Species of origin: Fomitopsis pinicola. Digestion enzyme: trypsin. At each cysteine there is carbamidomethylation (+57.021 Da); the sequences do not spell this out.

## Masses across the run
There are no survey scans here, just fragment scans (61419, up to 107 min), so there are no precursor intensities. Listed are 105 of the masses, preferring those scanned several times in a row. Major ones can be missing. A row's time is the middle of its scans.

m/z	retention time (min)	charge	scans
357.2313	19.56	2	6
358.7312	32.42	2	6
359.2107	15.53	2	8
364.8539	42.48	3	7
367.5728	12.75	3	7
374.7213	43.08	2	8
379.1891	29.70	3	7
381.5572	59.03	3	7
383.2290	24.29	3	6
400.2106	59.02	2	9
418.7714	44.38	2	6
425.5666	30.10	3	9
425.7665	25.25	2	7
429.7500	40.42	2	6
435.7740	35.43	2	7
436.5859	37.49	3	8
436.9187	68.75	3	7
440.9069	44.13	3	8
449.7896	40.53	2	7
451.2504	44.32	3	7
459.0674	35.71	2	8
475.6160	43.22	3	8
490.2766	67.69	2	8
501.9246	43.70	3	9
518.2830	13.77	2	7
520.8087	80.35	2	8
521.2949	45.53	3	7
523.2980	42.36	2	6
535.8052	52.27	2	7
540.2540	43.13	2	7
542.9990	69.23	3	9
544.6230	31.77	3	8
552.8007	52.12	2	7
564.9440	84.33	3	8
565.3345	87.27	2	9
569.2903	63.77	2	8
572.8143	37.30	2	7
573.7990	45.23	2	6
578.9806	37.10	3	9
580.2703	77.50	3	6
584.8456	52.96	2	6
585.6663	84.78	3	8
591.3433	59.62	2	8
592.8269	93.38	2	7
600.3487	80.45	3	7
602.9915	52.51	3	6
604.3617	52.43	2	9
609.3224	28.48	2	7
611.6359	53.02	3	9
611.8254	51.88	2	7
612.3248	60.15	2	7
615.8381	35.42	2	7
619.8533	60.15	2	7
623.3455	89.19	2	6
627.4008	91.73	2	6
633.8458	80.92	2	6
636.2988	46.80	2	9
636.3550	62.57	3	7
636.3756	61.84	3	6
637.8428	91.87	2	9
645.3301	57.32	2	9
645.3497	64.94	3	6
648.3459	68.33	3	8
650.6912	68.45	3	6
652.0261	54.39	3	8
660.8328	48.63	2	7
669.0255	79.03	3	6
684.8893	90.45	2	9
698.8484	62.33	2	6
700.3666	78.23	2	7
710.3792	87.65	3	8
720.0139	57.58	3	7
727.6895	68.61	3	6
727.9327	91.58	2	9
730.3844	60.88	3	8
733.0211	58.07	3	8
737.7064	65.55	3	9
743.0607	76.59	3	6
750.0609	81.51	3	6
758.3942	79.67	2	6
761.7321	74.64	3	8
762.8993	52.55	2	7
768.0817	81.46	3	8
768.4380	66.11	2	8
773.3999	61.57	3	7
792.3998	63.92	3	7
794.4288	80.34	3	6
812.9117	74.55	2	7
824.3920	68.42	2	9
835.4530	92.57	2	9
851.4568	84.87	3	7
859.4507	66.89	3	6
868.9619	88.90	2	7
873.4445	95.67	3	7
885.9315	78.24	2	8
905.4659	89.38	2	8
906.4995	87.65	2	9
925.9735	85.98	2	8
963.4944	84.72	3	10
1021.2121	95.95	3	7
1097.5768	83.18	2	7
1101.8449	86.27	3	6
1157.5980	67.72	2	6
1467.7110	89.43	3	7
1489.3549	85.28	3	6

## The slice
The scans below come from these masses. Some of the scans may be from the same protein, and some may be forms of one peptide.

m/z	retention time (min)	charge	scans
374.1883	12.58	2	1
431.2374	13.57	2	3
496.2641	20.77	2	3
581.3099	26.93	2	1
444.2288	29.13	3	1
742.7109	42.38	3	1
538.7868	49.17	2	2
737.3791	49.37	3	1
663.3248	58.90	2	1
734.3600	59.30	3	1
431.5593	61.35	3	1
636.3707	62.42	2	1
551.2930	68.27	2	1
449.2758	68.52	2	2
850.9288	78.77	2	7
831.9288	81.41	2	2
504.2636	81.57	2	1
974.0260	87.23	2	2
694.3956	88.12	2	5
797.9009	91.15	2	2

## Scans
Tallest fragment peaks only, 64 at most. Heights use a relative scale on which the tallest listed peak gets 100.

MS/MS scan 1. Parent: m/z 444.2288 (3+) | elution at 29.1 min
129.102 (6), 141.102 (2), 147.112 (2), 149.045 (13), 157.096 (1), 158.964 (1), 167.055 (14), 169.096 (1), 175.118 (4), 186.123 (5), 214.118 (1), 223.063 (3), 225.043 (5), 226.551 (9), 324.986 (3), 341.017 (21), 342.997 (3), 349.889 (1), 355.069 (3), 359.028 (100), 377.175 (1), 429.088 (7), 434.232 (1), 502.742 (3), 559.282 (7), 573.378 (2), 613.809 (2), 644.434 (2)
Ion assignments:
175.118 → y1+ +R
377.175 → y3+ +SD
502.742 → y8++
559.282 → y9++ +L
214.118 → b2+ +NV
186.123 → a2+
Best hit: NVLQDRLDSDR
Confidence: 0.90
Competing matches: none close

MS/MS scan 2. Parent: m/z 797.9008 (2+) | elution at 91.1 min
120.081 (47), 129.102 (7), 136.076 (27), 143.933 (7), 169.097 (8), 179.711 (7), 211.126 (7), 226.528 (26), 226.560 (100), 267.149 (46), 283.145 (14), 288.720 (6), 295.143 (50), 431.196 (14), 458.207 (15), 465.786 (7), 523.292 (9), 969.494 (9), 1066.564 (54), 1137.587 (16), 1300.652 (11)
Ion assignments:
523.292 → y5+
969.494 → y9+
1066.564 → y10+ +P
1137.587 → y11+ +A
1300.652 → y12+ +Y
295.143 → b2+ +FF
458.207 → b3+ +Y
129.102 → y1-H2O+
267.149 → a2+
169.097 → internal-AP
120.081 → immonium F
136.076 → immonium Y
Best hit: FFYAPAFDIYGGVK
Confidence: 0.90
Competing matches: none close

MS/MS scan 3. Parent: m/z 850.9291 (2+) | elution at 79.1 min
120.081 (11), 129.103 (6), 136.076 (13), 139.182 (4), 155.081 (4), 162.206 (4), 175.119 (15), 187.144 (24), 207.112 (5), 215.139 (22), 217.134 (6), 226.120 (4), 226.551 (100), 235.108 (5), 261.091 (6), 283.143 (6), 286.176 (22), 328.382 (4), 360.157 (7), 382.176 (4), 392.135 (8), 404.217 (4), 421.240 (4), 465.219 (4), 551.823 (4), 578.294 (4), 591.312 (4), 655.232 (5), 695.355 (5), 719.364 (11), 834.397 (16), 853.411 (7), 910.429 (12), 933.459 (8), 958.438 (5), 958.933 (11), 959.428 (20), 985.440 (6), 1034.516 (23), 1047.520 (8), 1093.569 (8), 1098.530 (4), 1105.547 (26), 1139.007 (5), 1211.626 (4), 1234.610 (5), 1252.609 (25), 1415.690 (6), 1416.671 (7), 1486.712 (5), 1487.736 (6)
Ion assignments: no assignments
Best hit: unknown

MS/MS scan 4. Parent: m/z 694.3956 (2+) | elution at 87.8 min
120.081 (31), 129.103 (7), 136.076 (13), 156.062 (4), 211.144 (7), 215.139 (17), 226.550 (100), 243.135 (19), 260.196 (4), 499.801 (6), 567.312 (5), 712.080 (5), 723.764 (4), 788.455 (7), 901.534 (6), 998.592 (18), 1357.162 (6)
Ion assignments:
788.455 → y7+
901.534 → y8+ +L
998.592 → y9+ +P
499.801 → y9++
243.135 → b2+ +EL
129.103 → y1-H2O+
215.139 → a2+
567.312 → internal-PLVQE
120.081 → immonium F
Best hit: ELFPLVQEITAK
Confidence: 0.90
Competing matches: none close

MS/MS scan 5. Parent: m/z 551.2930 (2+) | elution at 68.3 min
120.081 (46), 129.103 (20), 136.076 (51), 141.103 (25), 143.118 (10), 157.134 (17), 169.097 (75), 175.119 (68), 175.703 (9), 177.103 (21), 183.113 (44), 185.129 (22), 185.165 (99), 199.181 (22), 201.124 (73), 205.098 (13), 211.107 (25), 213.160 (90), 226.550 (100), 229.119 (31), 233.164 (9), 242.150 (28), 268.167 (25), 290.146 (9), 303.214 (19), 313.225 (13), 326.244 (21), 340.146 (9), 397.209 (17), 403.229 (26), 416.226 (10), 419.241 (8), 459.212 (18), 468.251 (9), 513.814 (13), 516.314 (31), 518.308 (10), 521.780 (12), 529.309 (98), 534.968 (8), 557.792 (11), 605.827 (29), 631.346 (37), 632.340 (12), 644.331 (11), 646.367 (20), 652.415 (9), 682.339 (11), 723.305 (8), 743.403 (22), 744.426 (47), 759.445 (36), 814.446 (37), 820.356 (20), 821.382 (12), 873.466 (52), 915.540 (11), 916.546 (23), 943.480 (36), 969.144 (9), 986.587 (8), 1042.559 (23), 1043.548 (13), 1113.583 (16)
Ion assignments:
175.119 → y1+ +R
290.146 → y2+ +D
403.229 → y3+ +L
516.314 → y4+ +L
631.346 → y5+ +D
744.426 → y6+ +L
873.466 → y7+ +E
229.119 → b2+ +EV
211.107 → b2-H2O+
201.124 → a2+
Best hit: EVELDLLDR
Confidence: 0.99
Competing matches: none close

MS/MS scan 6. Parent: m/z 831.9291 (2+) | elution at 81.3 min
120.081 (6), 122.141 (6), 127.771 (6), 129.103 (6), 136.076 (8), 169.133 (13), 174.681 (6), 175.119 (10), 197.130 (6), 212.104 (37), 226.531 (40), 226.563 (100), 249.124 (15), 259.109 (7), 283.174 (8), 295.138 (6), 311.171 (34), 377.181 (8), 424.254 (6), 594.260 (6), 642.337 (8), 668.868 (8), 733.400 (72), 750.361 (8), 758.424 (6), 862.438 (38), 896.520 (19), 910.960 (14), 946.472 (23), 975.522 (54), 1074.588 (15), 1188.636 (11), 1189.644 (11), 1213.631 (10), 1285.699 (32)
Ion assignments:
175.119 → y1+ +R
733.400 → y7+
862.438 → y8+ +E
975.522 → y9+ +I
1074.588 → y10+ +V
1188.636 → y11+ +N
1285.699 → y12+ +P
259.109 → b2-H2O+
249.124 → a2+
311.171 → internal-PNV
424.254 → internal-PNVI
120.081 → immonium F
1189.644 → y11+ iso1
Best hit: EFTPNVIEPSFGLGR
Confidence: 0.99
Competing matches: none close

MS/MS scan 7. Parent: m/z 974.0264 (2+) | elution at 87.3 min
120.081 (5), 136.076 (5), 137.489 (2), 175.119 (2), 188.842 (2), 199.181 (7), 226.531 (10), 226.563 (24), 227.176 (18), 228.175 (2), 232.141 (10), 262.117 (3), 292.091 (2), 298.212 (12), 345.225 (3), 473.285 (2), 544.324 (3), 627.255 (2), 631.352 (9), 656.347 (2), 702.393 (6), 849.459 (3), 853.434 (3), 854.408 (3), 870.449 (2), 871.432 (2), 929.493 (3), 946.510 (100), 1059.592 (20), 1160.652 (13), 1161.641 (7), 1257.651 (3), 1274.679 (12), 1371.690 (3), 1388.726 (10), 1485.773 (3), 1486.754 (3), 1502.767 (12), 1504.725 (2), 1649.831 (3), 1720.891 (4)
Ion assignments:
175.119 → y1+ +R
232.141 → y2+ +G
345.225 → y3+ +I
473.285 → y4+ +Q
544.324 → y5+ +A
631.352 → y6+ +S
702.393 → y7+ +A
849.459 → y8+ +F
946.510 → y9+ +P
1059.592 → y10+ +L
1160.652 → y11+ +T
1274.679 → y12+ +N
1388.726 → y13+ +N
1502.767 → y14+ +N
1649.831 → y15+ +F
1720.891 → y16+ +A
227.176 → b2+ +LL
298.212 → b3+ +A
929.493 → y9-NH3+
1257.651 → y12-NH3+
1371.690 → y13-NH3+
656.347 → b6-NH3+
870.449 → b8-H2O+
871.432 → b8-NH3+
199.181 → a2+
262.117 → internal-FN
120.081 → immonium F
Best hit: LLAFNNNTLPFASAQIGR
Confidence: 0.99
Competing matches: none close

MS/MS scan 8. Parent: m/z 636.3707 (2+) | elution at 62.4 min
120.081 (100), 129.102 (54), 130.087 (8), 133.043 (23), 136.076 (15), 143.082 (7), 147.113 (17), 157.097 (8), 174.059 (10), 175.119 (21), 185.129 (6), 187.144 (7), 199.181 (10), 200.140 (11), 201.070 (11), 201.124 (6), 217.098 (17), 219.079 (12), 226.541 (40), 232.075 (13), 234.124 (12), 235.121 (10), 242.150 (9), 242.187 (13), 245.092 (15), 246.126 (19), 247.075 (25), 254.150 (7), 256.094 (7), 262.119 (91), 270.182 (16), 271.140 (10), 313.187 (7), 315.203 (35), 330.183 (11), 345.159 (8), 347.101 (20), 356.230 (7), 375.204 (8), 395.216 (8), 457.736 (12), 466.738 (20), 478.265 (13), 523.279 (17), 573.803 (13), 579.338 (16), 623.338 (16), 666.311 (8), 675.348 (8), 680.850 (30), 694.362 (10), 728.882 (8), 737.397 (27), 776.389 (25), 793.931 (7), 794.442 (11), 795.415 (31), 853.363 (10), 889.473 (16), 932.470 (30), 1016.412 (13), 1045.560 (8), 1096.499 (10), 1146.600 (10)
Ion assignments:
175.119 → y1+ +R
675.348 → y7+
776.389 → y8+ +T
889.473 → y9+ +L
157.097 → b2+ +GV
270.182 → b3+ +L
129.102 → a2+
242.187 → a3+
Best hit: GVLLLTAGSDAVR
Confidence: 0.90
Competing matches: none close

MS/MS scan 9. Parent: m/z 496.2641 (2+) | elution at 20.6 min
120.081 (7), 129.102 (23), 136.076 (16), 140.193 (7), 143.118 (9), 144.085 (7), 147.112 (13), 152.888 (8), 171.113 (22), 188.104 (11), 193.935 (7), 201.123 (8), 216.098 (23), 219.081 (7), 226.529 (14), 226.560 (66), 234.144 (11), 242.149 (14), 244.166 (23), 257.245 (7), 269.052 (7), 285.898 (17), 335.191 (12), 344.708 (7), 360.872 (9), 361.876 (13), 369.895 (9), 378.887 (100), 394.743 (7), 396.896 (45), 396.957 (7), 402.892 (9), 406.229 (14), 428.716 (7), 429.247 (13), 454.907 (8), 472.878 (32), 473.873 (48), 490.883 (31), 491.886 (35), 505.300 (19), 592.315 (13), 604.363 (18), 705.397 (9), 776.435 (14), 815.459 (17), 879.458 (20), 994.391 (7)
Ion assignments:
147.112 → y1+ +K
244.166 → y2+ +P
429.247 → y5+ +GGA
592.315 → y6+ +Y
705.397 → y7+ +I
776.435 → y8+ +A
216.098 → b2+ +NT
129.102 → y1-H2O+
188.104 → a2+
136.076 → immonium Y
Best hit: NTAIYGGAPK
Confidence: 0.99
Competing matches: none close
Looks chimeric with: LGAM[Oxidation]VVATSK [z=2] - b2+ 171.113, y2+ 234.144, b3+ 242.149, y3+ 335.191, y4+ 406.229, y5+ 505.300, y9+ 879.458

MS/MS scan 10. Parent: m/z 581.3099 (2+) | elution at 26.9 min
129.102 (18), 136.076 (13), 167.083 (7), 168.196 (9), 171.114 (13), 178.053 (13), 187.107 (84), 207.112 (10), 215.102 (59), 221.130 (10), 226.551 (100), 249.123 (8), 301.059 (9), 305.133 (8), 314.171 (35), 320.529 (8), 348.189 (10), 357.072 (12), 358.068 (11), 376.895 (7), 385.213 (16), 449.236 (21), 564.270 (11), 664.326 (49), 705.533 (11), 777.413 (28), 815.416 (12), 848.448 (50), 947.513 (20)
Ion assignments:
348.189 → y4+
449.236 → y5+ +T
664.326 → y7+ +SQ
777.413 → y8+ +I
848.448 → y9+ +A
947.513 → y10+ +V
215.102 → b2+ +DV
314.171 → b3+ +V
129.102 → y1-H2O+
187.107 → a2+
171.114 → internal-VA
Best hit: DVVAISQTGSGK
Confidence: 0.99
Competing matches: none close

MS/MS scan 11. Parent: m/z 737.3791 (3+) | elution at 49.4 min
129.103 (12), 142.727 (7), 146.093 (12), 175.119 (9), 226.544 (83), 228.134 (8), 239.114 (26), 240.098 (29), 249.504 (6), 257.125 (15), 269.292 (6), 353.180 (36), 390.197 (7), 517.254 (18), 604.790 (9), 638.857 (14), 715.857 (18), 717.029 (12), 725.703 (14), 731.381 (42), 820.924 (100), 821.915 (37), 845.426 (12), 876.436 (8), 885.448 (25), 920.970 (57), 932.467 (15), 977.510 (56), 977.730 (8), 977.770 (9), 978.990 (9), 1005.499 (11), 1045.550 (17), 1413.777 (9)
Ion assignments:
175.119 → y1+ +R
517.254 → y4+ +PNM
715.857 → y12++
820.924 → y14++ +PI
885.448 → y15++ +E
920.970 → y16++ +A
977.510 → y17++ +L
257.125 → b2+ +QQ
876.436 → y15-H2O++
239.114 → b2-H2O+
240.098 → b2-NH3+
353.180 → b3-NH3+
731.381 → prec-H2O+++
Best hit: QQLAEPIVTEREVAEPNMR
Confidence: 0.90
Competing matches: none close

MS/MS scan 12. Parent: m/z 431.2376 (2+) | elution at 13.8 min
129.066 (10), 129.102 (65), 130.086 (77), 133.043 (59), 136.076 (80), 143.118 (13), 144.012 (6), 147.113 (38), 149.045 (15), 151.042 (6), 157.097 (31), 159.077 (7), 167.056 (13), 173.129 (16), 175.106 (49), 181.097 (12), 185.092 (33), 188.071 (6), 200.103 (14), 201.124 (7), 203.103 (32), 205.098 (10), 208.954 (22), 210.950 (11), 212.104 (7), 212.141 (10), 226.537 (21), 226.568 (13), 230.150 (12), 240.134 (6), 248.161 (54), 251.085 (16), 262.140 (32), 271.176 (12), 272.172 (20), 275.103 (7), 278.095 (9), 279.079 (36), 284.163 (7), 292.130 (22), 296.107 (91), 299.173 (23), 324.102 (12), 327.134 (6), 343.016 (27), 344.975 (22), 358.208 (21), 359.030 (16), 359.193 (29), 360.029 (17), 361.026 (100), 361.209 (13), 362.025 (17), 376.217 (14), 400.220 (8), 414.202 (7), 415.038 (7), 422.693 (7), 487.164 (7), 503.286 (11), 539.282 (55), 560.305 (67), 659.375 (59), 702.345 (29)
Ion assignments:
147.113 → y1+ +K
262.140 → y2+ +D
361.209 → y3+ +V
503.286 → y5+ +AA
560.305 → y6+ +G
659.375 → y7+ +V
203.103 → b2+ +TT
359.193 → b4+ +VG
129.102 → y1-H2O+
130.086 → y1-NH3+
185.092 → b2-H2O+
284.163 → b3-H2O+
175.106 → a2+
200.103 → internal-GAA
299.173 → internal-VGAA
Best hit: TTVGAAVDK
Confidence: 0.99
Competing matches: none close

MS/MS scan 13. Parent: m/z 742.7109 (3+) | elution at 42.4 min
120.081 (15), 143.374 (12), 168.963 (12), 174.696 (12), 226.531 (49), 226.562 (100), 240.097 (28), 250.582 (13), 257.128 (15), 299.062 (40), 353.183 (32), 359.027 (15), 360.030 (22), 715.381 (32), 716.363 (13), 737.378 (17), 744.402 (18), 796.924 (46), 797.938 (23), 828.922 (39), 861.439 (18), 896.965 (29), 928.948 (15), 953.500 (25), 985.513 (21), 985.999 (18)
Against scan 11, the neutral mass is about 16.00 Da heavier. The peaks in common include that scan's b2+. Moved by the same mass, divided by the ion's charge: that scan's y14++ to 828.922, y16++ to 928.948, y17++ to 985.513.
Ion assignments:
828.922 → y14++
928.948 → y16++ +AE
985.513 → y17++ +L
257.128 → b2+ +QQ
796.924 → y14-CH4SO++
896.965 → y16-CH4SO++
953.500 → y17-CH4SO++
240.097 → b2-NH3+
353.183 → b3-NH3+
Best hit: QQLAEPIVTEREVAEPNM[Oxidation]R
Confidence: 0.60
Competing matches: none close

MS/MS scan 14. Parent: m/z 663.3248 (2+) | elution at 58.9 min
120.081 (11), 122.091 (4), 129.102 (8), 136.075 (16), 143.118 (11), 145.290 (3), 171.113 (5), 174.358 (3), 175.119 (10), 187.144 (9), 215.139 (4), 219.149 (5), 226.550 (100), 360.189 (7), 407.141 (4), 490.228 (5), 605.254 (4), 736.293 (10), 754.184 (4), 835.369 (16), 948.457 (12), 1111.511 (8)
Ion assignments:
175.119 → y1+ +R
490.228 → y4+ +EAD
605.254 → y5+ +D
736.293 → y6+ +M
835.369 → y7+ +V
948.457 → y8+ +L
1111.511 → y9+ +Y
215.139 → b2+ +IT
360.189 → b3-H2O+
187.144 → a2+
136.075 → immonium Y
Best hit: ITYLVMDEADR
Confidence: 0.99
Competing matches: none close

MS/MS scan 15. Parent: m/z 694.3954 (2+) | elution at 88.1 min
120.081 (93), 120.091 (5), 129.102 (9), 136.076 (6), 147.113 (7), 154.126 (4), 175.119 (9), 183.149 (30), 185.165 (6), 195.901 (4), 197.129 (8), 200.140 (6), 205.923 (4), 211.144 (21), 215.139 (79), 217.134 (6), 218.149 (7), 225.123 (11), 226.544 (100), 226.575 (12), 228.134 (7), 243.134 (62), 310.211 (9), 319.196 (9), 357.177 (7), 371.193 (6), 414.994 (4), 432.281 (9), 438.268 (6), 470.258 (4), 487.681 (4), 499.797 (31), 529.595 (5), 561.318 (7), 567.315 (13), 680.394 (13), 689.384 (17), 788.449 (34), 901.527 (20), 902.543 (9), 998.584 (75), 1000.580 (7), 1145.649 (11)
The same precursor as scan 4 and at about the same time. Recurring here: scan 4's b2+, y7+, y8+, y9+ and y9++.
Ion assignments:
147.113 → y1+ +K
218.149 → y2+ +A
319.196 → y3+ +T
432.281 → y4+ +I
561.318 → y5+ +E
689.384 → y6+ +Q
788.449 → y7+ +V
901.527 → y8+ +L
998.584 → y9+ +P
499.797 → y9++
1145.649 → y10+ +F
243.134 → b2+ +EL
129.102 → y1-H2O+
200.140 → y2-H2O+
225.123 → b2-H2O+
215.139 → a2+
183.149 → internal-PL-CO
211.144 → internal-PL
228.134 → internal-VQ
310.211 → internal-PLV
357.177 → internal-VQE
371.193 → internal-QEI
438.268 → internal-PLVQ
470.258 → internal-LVQE
567.315 → internal-PLVQE
680.394 → internal-PLVQEI
120.081 → immonium F
Best hit: ELFPLVQEITAK
Confidence: 0.99
Competing matches: none close

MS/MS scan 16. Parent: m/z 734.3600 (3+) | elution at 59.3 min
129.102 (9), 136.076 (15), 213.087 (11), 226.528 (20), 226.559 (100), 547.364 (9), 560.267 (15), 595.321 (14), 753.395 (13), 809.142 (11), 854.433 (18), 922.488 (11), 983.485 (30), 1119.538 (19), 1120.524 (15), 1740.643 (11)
Ion assignments:
595.321 → y5+
753.395 → y7+ +SA
854.433 → y8+ +T
983.485 → y9+ +E
1119.538 → b10+
560.267 → b10++
136.076 → immonium Y
Best hit: MSERPFVSNAVETSAYLSGR
Confidence: 0.90
Competing matches: none close

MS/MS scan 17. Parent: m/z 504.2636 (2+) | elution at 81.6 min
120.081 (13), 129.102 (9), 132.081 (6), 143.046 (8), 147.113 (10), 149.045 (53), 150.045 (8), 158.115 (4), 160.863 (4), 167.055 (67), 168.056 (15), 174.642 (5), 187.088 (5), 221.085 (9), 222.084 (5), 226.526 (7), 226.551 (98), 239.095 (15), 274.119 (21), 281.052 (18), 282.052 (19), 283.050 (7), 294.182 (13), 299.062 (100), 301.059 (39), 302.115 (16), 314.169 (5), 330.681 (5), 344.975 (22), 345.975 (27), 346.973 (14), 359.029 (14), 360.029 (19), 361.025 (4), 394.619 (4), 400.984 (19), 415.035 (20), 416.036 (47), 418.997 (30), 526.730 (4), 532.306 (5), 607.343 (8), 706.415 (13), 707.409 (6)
Ion assignments:
147.113 → y1+ +K
294.182 → y2+ +F
607.343 → y5+ +LAE
706.415 → y6+ +V
302.115 → b2+ +DW
129.102 → y1-H2O+
274.119 → a2+
120.081 → immonium F
Best hit: DWVLAEFK
Confidence: 0.90
Competing matches: none close

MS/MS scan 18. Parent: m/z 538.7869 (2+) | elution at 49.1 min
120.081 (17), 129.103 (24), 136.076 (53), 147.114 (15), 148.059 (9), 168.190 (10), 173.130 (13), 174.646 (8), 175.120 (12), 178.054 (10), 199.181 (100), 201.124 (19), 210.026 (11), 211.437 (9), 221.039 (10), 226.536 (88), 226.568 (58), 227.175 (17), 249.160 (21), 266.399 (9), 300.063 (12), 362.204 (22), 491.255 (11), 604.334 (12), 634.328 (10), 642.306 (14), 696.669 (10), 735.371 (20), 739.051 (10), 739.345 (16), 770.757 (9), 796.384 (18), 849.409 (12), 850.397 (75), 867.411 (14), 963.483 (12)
Ion assignments:
147.114 → y1+ +K
362.204 → y3+ +SQ
604.334 → y5+ +LE
735.371 → y6+ +M
850.397 → y7+ +D
963.483 → y8+ +I
227.175 → b2+ +LI
129.103 → y1-H2O+
199.181 → a2+
Best hit: LIDMLESQK
Confidence: 0.99
Competing matches: none close

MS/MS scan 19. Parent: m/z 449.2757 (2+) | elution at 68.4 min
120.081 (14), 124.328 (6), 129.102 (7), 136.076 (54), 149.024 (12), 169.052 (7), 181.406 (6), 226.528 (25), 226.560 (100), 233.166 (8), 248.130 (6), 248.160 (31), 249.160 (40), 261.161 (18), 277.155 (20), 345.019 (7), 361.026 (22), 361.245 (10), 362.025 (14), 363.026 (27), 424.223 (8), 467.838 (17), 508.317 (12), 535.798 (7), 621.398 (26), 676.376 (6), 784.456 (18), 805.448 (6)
Ion assignments:
248.160 → y2+ +TK
361.245 → y3+ +L
508.317 → y4+ +F
621.398 → y5+ +L
784.456 → y6+ +Y
277.155 → b2+ +IY
129.102 → y1-H2O+
249.160 → a2+
233.166 → internal-LF-CO
261.161 → internal-LF
424.223 → internal-YLF
120.081 → immonium F
136.076 → immonium Y
Best hit: IYLFLTK
Confidence: 0.99
Competing matches: none close

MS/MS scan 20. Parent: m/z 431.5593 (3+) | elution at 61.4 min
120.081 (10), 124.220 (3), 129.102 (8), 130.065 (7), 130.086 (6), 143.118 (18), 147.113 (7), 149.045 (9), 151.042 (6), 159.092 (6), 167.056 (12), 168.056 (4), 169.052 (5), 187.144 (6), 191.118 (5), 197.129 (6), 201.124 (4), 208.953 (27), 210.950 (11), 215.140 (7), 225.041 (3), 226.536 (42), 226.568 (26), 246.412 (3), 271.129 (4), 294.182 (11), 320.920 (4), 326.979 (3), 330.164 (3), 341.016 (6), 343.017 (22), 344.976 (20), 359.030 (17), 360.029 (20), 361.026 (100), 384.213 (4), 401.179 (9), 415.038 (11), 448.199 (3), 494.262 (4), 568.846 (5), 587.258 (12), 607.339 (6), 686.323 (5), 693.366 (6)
Relative to scan 17, the neutral mass is about 285.14 Da heavier. Recurring here: that scan's y1+ and y2+. Moved by the same mass: scan 17's b2+ to 587.258 (b4+ here).
Ion assignments:
147.113 → y1+ +K
294.182 → y2+ +F
494.262 → y4+ +AE
401.179 → b3+ +ERD
587.258 → b4+ +W
686.323 → b5+ +V
129.102 → y1-H2O+
130.086 → y1-NH3+
120.081 → immonium F
159.092 → immonium W
Best hit: ERDWVLAEFK
Confidence: 0.99
Competing matches: none close

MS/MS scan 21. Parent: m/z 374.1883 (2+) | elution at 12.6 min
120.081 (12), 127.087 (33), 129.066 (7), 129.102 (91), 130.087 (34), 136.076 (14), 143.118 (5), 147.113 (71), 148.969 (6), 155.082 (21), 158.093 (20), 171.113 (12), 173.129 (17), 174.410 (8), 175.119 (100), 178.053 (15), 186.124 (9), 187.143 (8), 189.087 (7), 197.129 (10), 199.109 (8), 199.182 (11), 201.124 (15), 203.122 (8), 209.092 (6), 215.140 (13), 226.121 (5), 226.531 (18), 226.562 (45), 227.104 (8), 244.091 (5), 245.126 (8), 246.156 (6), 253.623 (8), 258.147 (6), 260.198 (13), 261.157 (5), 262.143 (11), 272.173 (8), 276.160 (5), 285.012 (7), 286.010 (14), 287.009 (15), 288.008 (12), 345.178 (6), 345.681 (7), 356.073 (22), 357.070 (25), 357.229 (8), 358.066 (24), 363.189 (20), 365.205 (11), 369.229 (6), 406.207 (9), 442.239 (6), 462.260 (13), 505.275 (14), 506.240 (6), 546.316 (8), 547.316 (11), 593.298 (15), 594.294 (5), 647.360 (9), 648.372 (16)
Ion assignments: no assignments
Best hit: no confident match

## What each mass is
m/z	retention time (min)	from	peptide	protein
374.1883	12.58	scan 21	unknown	-
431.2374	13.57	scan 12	TTVGAAVDK	glycine--tRNA ligase (S8EPC4)
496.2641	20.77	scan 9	NTAIYGGAPK	ATP-dependent RNA helicase DBP2-A (S8DVU6)
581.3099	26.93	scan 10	DVVAISQTGSGK	ATP-dependent RNA helicase DBP2-A (S8DVU6)
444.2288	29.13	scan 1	NVLQDRLDSDR	glycine--tRNA ligase (S8EPC4)
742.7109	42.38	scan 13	QQLAEPIVTEREVAEPNM[Oxidation]R (uncertain)	glycine--tRNA ligase (S8EPC4), if the peptide is right
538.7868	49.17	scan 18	LIDMLESQK	ATP-dependent RNA helicase DBP2-A (S8DVU6)
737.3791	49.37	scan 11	QQLAEPIVTEREVAEPNMR	glycine--tRNA ligase (S8EPC4)
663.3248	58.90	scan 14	ITYLVMDEADR	ATP-dependent RNA helicase DBP2-A (S8DVU6)
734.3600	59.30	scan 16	MSERPFVSNAVETSAYLSGR	Acetylornithine transaminase (S8EE61)
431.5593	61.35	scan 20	ERDWVLAEFK	ATP-dependent RNA helicase DBP2-A (S8DVU6)
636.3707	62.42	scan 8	GVLLLTAGSDAVR	Acetylornithine transaminase (S8EE61)
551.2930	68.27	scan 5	EVELDLLDR	glycine--tRNA ligase (S8EPC4)
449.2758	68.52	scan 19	IYLFLTK	glycine--tRNA ligase (S8EPC4)
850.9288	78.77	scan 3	unknown	-
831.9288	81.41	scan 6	EFTPNVIEPSFGLGR	glycine--tRNA ligase (S8EPC4)
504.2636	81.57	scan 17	DWVLAEFK	ATP-dependent RNA helicase DBP2-A (S8DVU6)
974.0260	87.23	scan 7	LLAFNNNTLPFASAQIGR	glycine--tRNA ligase (S8EPC4)
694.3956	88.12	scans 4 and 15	ELFPLVQEITAK	glycine--tRNA ligase (S8EPC4)
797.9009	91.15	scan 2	FFYAPAFDIYGGVK	glycine--tRNA ligase (S8EPC4)

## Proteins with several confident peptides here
- Scans 1, 2, 4, 5, 6, 7, 11, 12, 15 and 19: 9 peptides of glycine--tRNA ligase (FOMPIDRAFT_1112855, S8EPC4, Fomitopsis schrenkii). These scans cover residues 26-39, 114-124, 236-253, 295-303, 316-324, 339-345, 410-428, 495-509 and 552-563 of its 657 residues. Scan 13 may belong here too.
- Scans 8 and 16: 2 peptides of Acetylornithine transaminase (FOMPIDRAFT_1117671, S8EE61, Fomitopsis schrenkii). These scans cover residues 356-375 and 419-431 of its 461 residues.
- Scans 9, 10, 14, 17, 18 and 20: 6 peptides of ATP-dependent RNA helicase DBP2-A (FOMPIDRAFT_1025306, S8DVU6, Fomitopsis schrenkii). These scans cover residues 141-152, 206-215, 236-244, 250-260 and 386-395 of its 539 residues.